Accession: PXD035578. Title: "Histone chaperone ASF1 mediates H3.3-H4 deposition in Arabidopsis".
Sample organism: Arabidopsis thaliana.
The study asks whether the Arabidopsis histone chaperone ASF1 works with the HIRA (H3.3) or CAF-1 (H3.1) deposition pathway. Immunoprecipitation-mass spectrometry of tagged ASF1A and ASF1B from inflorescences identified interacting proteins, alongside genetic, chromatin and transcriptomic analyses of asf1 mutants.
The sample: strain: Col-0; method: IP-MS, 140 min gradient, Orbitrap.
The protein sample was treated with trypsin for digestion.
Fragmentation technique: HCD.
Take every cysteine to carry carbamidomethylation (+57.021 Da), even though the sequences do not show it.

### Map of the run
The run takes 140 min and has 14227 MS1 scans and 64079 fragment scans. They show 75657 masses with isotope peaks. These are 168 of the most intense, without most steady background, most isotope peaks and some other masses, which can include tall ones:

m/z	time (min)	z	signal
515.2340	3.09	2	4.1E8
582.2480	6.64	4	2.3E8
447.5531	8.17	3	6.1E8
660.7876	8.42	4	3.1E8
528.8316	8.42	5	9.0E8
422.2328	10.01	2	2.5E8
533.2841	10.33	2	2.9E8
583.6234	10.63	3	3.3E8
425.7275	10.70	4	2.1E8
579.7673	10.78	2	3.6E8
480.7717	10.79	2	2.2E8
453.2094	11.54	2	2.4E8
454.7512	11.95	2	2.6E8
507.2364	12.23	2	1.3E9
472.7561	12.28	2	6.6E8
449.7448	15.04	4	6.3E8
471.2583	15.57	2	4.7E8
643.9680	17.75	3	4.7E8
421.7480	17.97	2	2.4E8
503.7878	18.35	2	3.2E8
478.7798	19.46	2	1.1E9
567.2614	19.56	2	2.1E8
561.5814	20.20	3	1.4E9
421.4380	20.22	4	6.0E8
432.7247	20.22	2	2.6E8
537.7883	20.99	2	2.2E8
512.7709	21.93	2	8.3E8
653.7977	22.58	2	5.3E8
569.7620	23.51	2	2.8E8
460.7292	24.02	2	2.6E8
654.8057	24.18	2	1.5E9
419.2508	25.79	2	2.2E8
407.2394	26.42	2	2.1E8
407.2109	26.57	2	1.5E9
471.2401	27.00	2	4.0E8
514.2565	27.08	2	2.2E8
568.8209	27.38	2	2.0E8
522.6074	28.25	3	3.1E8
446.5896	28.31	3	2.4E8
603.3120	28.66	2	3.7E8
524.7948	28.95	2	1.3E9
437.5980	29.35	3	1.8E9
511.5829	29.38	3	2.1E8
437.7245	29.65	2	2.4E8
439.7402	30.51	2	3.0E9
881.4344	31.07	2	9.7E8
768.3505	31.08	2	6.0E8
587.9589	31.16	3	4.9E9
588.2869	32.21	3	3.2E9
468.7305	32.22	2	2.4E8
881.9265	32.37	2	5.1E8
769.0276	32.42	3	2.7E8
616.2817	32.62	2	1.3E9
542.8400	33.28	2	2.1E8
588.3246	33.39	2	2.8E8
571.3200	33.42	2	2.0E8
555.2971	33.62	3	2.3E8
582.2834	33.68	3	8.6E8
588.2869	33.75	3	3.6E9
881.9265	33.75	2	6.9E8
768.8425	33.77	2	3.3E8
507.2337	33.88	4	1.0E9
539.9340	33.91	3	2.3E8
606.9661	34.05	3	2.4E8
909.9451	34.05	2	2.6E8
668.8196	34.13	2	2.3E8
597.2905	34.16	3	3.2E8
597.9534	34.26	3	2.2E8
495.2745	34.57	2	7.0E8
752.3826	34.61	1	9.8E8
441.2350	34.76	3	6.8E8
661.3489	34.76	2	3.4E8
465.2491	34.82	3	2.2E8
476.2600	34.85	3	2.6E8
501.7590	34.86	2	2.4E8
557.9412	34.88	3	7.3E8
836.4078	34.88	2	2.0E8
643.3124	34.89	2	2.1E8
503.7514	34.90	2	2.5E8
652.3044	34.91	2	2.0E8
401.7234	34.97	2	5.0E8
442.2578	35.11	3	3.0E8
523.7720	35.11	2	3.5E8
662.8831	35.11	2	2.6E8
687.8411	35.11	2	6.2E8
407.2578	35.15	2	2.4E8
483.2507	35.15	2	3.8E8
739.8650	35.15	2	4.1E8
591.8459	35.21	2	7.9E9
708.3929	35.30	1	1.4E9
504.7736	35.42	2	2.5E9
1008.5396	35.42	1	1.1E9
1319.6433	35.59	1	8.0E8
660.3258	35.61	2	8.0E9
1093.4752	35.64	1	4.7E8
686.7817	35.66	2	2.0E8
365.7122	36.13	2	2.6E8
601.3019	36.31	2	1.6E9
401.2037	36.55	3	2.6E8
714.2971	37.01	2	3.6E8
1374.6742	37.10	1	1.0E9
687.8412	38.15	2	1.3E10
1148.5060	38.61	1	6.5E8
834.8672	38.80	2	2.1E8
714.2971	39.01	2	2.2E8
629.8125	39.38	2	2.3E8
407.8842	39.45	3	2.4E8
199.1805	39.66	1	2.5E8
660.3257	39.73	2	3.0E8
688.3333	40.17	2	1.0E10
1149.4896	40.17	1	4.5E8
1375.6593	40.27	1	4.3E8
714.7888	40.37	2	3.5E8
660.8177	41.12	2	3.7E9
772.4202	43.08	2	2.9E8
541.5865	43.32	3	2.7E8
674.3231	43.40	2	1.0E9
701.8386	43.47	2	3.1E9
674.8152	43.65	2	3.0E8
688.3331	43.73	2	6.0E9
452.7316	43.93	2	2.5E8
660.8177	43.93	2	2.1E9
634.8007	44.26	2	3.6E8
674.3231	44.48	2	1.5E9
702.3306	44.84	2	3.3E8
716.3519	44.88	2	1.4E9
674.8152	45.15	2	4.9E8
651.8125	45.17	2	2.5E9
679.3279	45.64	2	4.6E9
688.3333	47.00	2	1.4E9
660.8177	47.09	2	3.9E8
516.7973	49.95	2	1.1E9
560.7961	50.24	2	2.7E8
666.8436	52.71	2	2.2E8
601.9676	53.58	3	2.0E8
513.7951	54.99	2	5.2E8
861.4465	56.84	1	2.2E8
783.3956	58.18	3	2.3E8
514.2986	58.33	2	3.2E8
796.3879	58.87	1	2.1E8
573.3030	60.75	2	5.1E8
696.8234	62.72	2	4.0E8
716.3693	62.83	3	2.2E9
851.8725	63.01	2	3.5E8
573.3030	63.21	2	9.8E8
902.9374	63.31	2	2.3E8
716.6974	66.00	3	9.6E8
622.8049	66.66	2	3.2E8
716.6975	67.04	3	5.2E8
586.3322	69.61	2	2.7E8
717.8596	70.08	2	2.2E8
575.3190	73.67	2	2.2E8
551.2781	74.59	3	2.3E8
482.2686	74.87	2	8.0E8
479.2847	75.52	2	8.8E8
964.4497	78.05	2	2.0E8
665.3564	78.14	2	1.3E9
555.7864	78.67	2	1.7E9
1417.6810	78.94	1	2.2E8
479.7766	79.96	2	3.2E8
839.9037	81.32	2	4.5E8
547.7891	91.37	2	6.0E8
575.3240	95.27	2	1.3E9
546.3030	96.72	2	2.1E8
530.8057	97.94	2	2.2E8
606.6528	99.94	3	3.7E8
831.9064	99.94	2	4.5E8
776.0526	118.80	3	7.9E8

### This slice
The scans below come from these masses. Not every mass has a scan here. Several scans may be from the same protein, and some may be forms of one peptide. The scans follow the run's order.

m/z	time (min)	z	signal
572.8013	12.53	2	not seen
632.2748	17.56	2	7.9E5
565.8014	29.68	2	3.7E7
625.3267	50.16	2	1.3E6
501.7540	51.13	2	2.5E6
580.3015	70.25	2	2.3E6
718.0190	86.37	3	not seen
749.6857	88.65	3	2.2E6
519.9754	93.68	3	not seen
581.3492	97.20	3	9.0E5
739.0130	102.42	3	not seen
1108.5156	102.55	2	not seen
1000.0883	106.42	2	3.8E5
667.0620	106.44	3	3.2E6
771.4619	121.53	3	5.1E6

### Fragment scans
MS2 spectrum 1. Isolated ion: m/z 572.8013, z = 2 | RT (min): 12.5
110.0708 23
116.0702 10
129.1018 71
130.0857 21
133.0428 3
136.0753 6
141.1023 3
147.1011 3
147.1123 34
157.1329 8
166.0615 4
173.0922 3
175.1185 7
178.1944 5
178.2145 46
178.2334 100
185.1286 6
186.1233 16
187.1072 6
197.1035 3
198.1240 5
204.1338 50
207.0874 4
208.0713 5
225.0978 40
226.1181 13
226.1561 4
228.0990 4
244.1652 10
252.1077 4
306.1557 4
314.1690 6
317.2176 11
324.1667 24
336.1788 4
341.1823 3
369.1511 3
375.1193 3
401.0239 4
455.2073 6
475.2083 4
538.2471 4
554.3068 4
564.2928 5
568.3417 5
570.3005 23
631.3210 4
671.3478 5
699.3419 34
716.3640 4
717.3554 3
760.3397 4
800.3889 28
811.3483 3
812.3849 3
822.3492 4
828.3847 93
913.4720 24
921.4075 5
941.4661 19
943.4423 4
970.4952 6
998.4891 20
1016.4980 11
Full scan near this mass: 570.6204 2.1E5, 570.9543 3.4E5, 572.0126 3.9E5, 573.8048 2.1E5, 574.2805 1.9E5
Peptide candidates:
- AIRNDEELGK: 99%
Peak assignments: 147.1123 = y1, 204.1338 = y2, 317.2176 = y3, 185.1286 = b2, 570.3005 = b5, 699.3419 = b6, 828.3847 = b7, 941.4661 = b8, 998.4891 = b9, 129.1018 = y1-H2O, 130.0857 = y1-NH3, 186.1233 = y2-H2O, 187.1072 = y2-NH3, 943.4423 = y8-NH3, 157.1329 = a2, 671.3478 = a6, 800.3889 = a7, 913.4720 = a8, 970.4952 = a9, 564.2928 = parent-NH3 2+

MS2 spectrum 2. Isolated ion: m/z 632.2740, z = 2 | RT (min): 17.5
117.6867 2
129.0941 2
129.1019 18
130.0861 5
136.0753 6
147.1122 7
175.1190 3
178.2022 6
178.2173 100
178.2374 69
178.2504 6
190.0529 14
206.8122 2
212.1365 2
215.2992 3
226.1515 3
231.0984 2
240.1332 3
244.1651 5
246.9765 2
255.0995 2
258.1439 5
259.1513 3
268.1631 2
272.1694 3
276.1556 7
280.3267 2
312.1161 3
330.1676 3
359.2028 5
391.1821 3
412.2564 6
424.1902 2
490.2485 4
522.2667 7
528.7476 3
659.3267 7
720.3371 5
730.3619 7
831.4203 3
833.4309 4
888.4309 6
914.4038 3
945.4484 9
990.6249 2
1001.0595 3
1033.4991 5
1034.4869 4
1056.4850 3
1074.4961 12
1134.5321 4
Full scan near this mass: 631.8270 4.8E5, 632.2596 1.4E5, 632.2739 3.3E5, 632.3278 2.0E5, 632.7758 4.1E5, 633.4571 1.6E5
Peptide candidates:
- (ac)-M(ox)EGGTAHYSPR: 99%
Peak assignments: 175.1190 = y1, 272.1694 = y2, 359.2028 = y3, 522.2667 = y4, 659.3267 = y5, 330.1676 = y5 2+, 730.3619 = y6, 888.4309 = y8, 945.4484 = y9, 1074.4961 = y10, 190.0529 = b1, 1056.4850 = y10-H2O, 528.7476 = y10-H2O 2+, 255.0995 = b2-CH4SO, 312.1161 = b3-CH4SO, 136.0753 = imm Y
Further peaks fit a co-eluting peptide: KTEAITEVDEK, charge 2, m/z 631.83; its peaks: 147.1122 = y1, 276.1556 = y2, 391.1821 = y3, 490.2485 = y4, 720.3371 = y6, 1033.4991 = y9

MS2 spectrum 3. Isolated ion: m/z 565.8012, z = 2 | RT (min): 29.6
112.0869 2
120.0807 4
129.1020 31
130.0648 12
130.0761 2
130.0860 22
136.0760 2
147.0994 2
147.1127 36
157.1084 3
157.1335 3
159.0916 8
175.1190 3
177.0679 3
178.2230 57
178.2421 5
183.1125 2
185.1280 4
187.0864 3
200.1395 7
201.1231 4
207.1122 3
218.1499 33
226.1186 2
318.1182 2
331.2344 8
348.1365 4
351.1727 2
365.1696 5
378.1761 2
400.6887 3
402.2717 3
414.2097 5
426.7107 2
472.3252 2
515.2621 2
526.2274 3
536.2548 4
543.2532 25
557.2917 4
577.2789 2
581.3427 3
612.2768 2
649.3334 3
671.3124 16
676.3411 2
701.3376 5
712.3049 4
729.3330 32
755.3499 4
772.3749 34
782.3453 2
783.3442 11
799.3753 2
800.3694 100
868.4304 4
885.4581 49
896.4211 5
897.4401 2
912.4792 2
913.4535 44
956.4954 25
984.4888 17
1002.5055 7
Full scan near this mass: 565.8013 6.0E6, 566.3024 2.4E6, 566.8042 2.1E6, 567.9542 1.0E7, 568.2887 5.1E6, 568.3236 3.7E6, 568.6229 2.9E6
Peptide candidates:
- RQEEWALAK: 99%
Peak assignments: 147.1127 = y1, 218.1499 = y2, 331.2344 = y3, 402.2717 = y4, 414.2097 = b3, 543.2532 = b4, 729.3330 = b5, 365.1696 = b5 2+, 800.3694 = b6, 400.6887 = b6 2+, 913.4535 = b7, 984.4888 = b8, 129.1020 = y1-H2O, 130.0860 = y1-NH3, 200.1395 = y2-H2O, 201.1231 = y2-NH3, 526.2274 = b4-NH3, 712.3049 = b5-NH3, 783.3442 = b6-NH3, 896.4211 = b7-NH3, 701.3376 = a5, 772.3749 = a6, 885.4581 = a7, 956.4954 = a8, 557.2917 = parent-NH3 2+, 157.1335 = int(AL-CO), 185.1280 = int(AL), 112.0869 = imm R-NH3, 159.0916 = imm W

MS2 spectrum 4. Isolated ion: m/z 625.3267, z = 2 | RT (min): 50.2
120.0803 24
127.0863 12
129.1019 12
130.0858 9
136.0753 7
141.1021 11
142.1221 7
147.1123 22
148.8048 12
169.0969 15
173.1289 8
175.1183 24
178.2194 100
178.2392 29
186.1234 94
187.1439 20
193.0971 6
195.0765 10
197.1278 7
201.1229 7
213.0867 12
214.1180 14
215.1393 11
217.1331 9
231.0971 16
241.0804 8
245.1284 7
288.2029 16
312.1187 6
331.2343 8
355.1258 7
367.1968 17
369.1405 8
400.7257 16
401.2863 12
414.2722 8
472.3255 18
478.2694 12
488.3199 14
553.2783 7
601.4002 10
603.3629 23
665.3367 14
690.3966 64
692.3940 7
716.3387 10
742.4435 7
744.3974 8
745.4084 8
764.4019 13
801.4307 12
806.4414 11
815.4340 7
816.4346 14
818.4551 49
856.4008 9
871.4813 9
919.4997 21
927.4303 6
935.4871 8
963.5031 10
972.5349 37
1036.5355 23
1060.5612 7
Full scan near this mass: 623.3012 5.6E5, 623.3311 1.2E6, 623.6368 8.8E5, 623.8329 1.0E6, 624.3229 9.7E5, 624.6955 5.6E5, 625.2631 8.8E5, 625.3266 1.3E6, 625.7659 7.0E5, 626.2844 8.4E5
Peptide candidates:
- NVTENTLM(ox)AIK: 99%
Peak assignments: 147.1123 = y1, 331.2343 = y3, 478.2694 = y4, 692.3940 = y6, 806.4414 = y7, 935.4871 = y8, 1036.5355 = y9, 214.1180 = b2, 129.1019 = y1-H2O, 130.0858 = y1-NH3, 414.2722 = y4-CH4SO, 742.4435 = y7-CH4SO, 871.4813 = y8-CH4SO, 972.5349 = y9-CH4SO, 186.1234 = a2

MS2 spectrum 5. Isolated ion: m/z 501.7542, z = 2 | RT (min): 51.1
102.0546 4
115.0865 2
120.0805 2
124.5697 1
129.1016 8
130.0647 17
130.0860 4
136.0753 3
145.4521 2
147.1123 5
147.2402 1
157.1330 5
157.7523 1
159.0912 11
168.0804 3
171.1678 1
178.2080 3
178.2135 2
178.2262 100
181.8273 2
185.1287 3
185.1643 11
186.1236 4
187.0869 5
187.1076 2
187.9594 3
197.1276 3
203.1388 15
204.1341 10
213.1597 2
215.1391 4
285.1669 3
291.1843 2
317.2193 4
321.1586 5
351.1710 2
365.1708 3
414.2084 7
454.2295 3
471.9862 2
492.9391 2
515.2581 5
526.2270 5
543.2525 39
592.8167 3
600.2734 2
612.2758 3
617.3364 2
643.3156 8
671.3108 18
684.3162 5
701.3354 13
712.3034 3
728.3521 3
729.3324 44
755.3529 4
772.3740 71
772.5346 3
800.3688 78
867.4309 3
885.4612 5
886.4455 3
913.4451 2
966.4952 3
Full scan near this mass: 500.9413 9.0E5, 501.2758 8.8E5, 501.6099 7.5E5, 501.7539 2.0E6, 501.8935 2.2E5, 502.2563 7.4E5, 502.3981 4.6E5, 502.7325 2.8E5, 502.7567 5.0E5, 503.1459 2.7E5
Against scan 3, the neutral mass is about 128.09 Da lighter. The peaks in common include scan 3's b3, b4, b5, b5 2+, b6 and b7. Shifted by that mass: that scan's y3 to 203.1388 (y2 here).
Peptide candidates:
- RQEEWALA: 99%
Peak assignments: 203.1388 = y2, 285.1669 = b2, 414.2084 = b3, 543.2525 = b4, 729.3324 = b5, 365.1708 = b5 2+, 800.3688 = b6, 913.4451 = b7, 185.1287 = y2-H2O, 526.2270 = b4-NH3, 712.3034 = b5-NH3, 515.2581 = a4, 701.3354 = a5, 772.3740 = a6, 885.4612 = a7, 102.0546 = imm E, 159.0912 = imm W

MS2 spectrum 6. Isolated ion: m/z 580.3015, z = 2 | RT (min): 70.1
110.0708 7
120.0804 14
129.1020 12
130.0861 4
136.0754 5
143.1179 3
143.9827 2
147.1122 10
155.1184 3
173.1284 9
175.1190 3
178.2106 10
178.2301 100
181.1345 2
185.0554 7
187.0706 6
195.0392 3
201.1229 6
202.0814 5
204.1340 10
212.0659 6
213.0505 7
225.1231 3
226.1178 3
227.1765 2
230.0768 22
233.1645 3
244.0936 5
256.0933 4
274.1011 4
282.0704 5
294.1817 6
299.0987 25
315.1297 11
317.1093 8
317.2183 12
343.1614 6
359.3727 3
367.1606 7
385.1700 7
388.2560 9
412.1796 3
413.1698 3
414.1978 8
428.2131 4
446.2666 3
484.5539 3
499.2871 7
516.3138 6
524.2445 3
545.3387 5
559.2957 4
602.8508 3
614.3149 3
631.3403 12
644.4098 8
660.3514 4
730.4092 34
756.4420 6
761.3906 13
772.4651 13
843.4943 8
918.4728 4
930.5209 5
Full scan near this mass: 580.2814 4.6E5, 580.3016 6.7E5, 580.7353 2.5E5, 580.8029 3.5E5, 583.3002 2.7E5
Peptide candidates:
- DNSIVDQALGK: 99%
Peak assignments: 147.1122 = y1, 204.1340 = y2, 317.2183 = y3, 388.2560 = y4, 516.3138 = y5, 631.3403 = y6, 730.4092 = y7, 843.4943 = y8, 930.5209 = y9, 230.0768 = b2, 317.1093 = b3, 129.1020 = y1-H2O, 130.0861 = y1-NH3, 499.2871 = y5-NH3, 614.3149 = y6-NH3, 212.0659 = b2-H2O, 213.0505 = b2-NH3, 299.0987 = b3-H2O, 412.1796 = b4-H2O, 413.1698 = b4-NH3, 202.0814 = a2, 315.1297 = int(DQA), 343.1614 = int(VDQ), 414.1978 = int(VDQA), 428.2131 = int(DQAL)

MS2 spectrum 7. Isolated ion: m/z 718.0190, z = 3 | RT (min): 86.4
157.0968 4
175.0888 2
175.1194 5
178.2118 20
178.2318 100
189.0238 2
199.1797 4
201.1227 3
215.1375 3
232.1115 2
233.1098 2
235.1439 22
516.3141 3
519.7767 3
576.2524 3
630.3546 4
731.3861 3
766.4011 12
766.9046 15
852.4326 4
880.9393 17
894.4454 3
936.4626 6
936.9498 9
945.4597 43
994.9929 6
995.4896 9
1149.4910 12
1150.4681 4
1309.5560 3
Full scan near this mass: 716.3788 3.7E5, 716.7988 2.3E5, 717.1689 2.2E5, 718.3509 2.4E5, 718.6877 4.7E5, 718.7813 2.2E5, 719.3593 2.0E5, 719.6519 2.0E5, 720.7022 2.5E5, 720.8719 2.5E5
Peptide candidates:
- YVEGGDAGNRENFINELVR: 90%
Peak assignments: 175.1194 = y1, 516.3141 = y4, 630.3546 = y5, 766.4011 = y13 2+, 852.4326 = y15 2+, 880.9393 = y16 2+, 945.4597 = y17 2+, 994.9929 = y18 2+, 936.4626 = y17-H2O 2+, 936.9498 = y17-NH3 2+, 235.1439 = a2, 766.9046 = y13 2+ M+1, 995.4896 = y18 2+ M+1

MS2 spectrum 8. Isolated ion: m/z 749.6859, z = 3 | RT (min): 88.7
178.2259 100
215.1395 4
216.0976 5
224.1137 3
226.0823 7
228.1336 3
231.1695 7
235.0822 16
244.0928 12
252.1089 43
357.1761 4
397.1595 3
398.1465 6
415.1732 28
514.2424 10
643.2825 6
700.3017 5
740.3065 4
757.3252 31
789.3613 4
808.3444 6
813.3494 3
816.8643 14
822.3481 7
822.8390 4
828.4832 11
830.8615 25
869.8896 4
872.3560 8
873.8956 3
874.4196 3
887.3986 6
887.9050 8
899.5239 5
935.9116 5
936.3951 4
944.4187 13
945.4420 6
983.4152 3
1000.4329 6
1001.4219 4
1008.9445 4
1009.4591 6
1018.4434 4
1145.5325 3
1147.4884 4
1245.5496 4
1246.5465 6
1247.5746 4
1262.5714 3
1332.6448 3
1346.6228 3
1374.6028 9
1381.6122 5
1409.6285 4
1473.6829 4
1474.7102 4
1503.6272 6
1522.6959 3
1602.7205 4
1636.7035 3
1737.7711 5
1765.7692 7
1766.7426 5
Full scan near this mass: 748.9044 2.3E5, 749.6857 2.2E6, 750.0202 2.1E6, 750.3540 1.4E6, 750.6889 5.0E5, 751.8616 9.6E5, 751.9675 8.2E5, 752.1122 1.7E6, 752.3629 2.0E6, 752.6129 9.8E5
Peptide candidates:
- NHYVEGGDAGNRENFINELV: 99%
Peak assignments: 231.1695 = y2, 252.1089 = b2, 415.1732 = b3, 514.2424 = b4, 643.2825 = b5, 700.3017 = b6, 757.3252 = b7, 872.3560 = b8, 830.8615 = b15 2+, 887.3986 = b16 2+, 944.4187 = b17 2+, 1008.9445 = b18 2+, 1473.6829 = y13-NH3, 235.0822 = b2-NH3, 397.1595 = b3-H2O, 398.1465 = b3-NH3, 740.3065 = b7-NH3, 822.3481 = b15-NH3 2+, 935.9116 = b17-NH3 2+, 1000.4329 = b18-NH3 2+, 224.1137 = a2, 216.0976 = int(EN-CO), 226.0823 = int(EN-H2O), 228.1336 = int(IN), 244.0928 = int(EN), 357.1761 = int(INE), 887.9050 = b16 2+ M+1

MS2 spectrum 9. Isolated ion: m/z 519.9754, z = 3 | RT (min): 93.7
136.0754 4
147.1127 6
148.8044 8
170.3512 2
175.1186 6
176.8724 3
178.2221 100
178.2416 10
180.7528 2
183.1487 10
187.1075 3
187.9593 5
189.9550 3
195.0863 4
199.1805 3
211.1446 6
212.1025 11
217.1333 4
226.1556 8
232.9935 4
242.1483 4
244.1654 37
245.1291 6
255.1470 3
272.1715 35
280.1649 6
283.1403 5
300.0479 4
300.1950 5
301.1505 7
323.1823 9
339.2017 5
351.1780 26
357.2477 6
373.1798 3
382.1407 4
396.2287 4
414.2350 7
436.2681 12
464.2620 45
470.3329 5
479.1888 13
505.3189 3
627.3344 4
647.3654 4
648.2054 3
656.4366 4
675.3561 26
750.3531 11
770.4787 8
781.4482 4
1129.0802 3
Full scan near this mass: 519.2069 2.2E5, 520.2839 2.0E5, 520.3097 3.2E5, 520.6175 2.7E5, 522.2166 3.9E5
Peptide candidates:
- HGGVLPNINSVLLPK: 99%
Peak assignments: 147.1127 = y1, 244.1654 = y2, 357.2477 = y3, 470.3329 = y4, 656.4366 = y6, 770.4787 = y7, 195.0863 = b2, 351.1780 = b4, 464.2620 = b5, 675.3561 = b7, 226.1556 = y2-H2O, 323.1823 = a4, 436.2681 = a5, 647.3654 = a7, 283.1403 = int(NSV-H2O), 301.1505 = int(NSV), 414.2350 = int(INSV)

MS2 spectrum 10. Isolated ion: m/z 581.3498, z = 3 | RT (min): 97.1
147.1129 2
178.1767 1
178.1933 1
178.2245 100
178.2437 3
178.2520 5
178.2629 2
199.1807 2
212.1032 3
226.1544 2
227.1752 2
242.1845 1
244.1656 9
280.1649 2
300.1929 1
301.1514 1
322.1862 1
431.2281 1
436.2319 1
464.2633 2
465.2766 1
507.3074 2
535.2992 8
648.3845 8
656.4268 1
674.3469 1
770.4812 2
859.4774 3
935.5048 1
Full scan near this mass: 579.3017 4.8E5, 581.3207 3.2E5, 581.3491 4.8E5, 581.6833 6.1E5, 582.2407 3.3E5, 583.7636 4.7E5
Against scan 9, this peptide measures about 184.12 Da heavier. Recurring here: that scan's y1, y2, y6 and y7. Shifted by that mass: that scan's b4 to 535.2992 (b6 here), b5 to 648.3845 (b7 here), b7 to 859.4774 (b9 here).
Peptide candidates:
- IAHGGVLPNINSVLLPK: 99%
Peak assignments: 147.1129 = y1, 244.1656 = y2, 656.4268 = y6, 770.4812 = y7, 322.1862 = b3, 436.2319 = b5, 535.2992 = b6, 648.3845 = b7, 859.4774 = b9, 226.1544 = y2-H2O, 507.3074 = a6, 300.1929 = int(SVL), 301.1514 = int(NSV)

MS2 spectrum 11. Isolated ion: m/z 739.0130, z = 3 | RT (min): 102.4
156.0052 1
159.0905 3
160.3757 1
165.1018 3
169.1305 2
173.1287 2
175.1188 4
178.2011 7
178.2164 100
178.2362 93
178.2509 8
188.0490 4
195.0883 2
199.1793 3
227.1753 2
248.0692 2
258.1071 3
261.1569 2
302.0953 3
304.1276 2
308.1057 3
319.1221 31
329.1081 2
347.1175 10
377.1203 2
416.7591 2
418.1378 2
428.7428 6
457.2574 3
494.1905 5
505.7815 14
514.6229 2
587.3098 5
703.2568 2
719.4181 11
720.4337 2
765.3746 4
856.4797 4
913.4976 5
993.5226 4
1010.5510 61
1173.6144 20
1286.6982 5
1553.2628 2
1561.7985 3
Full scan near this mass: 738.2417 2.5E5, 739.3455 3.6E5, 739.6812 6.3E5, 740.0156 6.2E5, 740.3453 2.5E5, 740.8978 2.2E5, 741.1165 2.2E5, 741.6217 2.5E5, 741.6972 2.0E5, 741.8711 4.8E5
Peptide candidates:
- CWFCSSTIYPGHGIQFVR: 99%
Peak assignments: 175.1188 = y1, 719.4181 = y6, 856.4797 = y7, 428.7428 = y7 2+, 913.4976 = y8, 457.2574 = y8 2+, 1010.5510 = y9, 505.7815 = y9 2+, 1173.6144 = y10, 587.3098 = y10 2+, 1286.6982 = y11, 1561.7985 = y14, 347.1175 = b2, 494.1905 = b3, 993.5226 = y9-NH3, 329.1081 = b2-H2O, 319.1221 = a2, 195.0883 = int(GH), 248.0692 = int(CS), 308.1057 = int(FC), 159.0905 = imm W

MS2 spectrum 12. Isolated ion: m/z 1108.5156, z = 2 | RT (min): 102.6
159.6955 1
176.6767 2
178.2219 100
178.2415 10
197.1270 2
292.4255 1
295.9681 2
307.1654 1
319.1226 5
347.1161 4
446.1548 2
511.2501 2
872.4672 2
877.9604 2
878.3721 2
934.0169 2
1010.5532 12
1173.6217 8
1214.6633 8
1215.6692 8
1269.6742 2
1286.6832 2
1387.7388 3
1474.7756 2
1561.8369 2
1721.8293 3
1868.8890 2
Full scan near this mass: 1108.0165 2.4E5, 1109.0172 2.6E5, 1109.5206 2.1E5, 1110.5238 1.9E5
Peptide candidates:
- CWFCSSTIYPGHGIQFVR selected as M+1: 90%
Peak assignments: 1010.5532 = y9, 1173.6217 = y10, 1286.6832 = y11, 1387.7388 = y12, 1474.7756 = y13, 1561.8369 = y14, 1721.8293 = y15, 1868.8890 = y16, 347.1161 = b2, 1269.6742 = y11-NH3, 319.1226 = a2

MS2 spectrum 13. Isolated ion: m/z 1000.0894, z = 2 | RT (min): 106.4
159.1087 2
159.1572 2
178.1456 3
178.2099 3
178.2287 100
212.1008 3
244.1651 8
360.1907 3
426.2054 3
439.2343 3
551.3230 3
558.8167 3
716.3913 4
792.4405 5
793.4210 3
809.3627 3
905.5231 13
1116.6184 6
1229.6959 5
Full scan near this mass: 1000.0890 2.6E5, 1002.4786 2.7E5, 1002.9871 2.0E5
Against scan 10, this peptide measures about 257.14 Da heavier. Recurring here: scan 10's y2. Moved by the same mass: scan 10's b6 to 792.4405 (b9 here), b7 to 905.5231 (b10 here), b9 to 1116.6184 (b12 here).
Peptide candidates:
- GVTIAHGGVLPNINSVLLPK: 85%
- other: 15%
Peak assignments: 244.1651 = y2, 792.4405 = b9, 905.5231 = b10, 1116.6184 = b12, 558.8167 = b12 2+, 1229.6959 = b13, 439.2343 = int(PNIN)

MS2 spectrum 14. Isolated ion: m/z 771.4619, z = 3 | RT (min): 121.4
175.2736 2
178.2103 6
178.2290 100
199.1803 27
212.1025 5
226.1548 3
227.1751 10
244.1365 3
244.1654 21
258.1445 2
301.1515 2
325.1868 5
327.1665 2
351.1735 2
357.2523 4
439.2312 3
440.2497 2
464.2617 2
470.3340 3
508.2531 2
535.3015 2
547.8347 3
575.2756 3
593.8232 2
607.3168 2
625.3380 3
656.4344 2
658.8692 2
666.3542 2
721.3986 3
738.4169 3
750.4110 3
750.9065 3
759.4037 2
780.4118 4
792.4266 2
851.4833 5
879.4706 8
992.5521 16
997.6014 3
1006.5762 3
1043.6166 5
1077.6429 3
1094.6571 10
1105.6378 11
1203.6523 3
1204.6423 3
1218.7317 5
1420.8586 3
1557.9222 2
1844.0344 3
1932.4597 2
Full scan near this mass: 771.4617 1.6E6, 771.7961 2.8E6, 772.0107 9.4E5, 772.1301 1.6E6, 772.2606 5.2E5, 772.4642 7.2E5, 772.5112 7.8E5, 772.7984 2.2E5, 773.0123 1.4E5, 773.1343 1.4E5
Compared with scan 13, the neutral mass is about 313.20 Da heavier. Recurring here: that scan's y2. Shifted by that mass: scan 13's b9 to 1105.6378 (b12 here), b10 to 1218.7317 (b13 here).
Peptide candidates:
- LLSGVTIAHGGVLPNINSVLLPK: 99%
Peak assignments: 244.1654 = y2, 357.2523 = y3, 470.3340 = y4, 656.4344 = y6, 997.6014 = y9, 1094.6571 = y10, 547.8347 = y10 2+, 1420.8586 = y14, 1557.9222 = y15, 1043.6166 = y21 2+, 227.1751 = b2, 1006.5762 = b11, 1105.6378 = b12, 1218.7317 = b13, 226.1548 = y2-H2O, 1077.6429 = y10-NH3, 199.1803 = a2, 258.1445 = int(LSG), 301.1515 = int(NSV), 325.1868 = int(LPN), 439.2312 = int(PNIN)

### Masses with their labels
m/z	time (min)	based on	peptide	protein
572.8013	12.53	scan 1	AIRNDEELGK	At5g59870
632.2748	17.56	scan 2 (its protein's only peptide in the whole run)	(ac)-M(ox)EGGTAHYSPR	AL5 (rests on one peptide)
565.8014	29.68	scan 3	RQEEWALAK	RPL7C
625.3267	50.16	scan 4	NVTENTLM(ox)AIK	RPL24C
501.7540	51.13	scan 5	RQEEWALA	RPL7C
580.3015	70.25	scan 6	DNSIVDQALGK	RPL7C
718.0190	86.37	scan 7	YVEGGDAGNRENFINELVR	RPL7C (or a close relative)
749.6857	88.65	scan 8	NHYVEGGDAGNRENFINELV	RPL7C (or a close relative)
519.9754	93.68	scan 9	HGGVLPNINSVLLPK	At5g59870
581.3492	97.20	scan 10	IAHGGVLPNINSVLLPK	At5g59870
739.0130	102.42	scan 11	CWFCSSTIYPGHGIQFVR	RPL24C
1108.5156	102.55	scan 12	CWFCSSTIYPGHGIQFVR selected as M+1	RPL24C
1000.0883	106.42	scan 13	GVTIAHGGVLPNINSVLLPK	At5g59870
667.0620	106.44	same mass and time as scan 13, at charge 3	GVTIAHGGVLPNINSVLLPK	At5g59870
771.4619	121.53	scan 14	LLSGVTIAHGGVLPNINSVLLPK	At5g59870

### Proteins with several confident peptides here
- Scans 1, 9, 10, 13 and 14: 5 peptides of Probable histone H2A.7 (At5g59870, Q9FJE8). These scans cover residues 96-128 of its 150 residues.
- Scans 3, 5, 6, 7 and 8: 5 peptides of Large ribosomal subunit protein uL30x (RPL7C, P60039). These scans cover residues 18-26, 165-175 and 219-239 of its 242 residues. 2 of the peptides could also come from a close relative.
- Scans 4, 11 and 12: 2 peptides of Probable ribosome biogenesis protein RLP24 (RPL24C, O22165). These scans cover residues 6-23 and 84-94 of its 159 residues.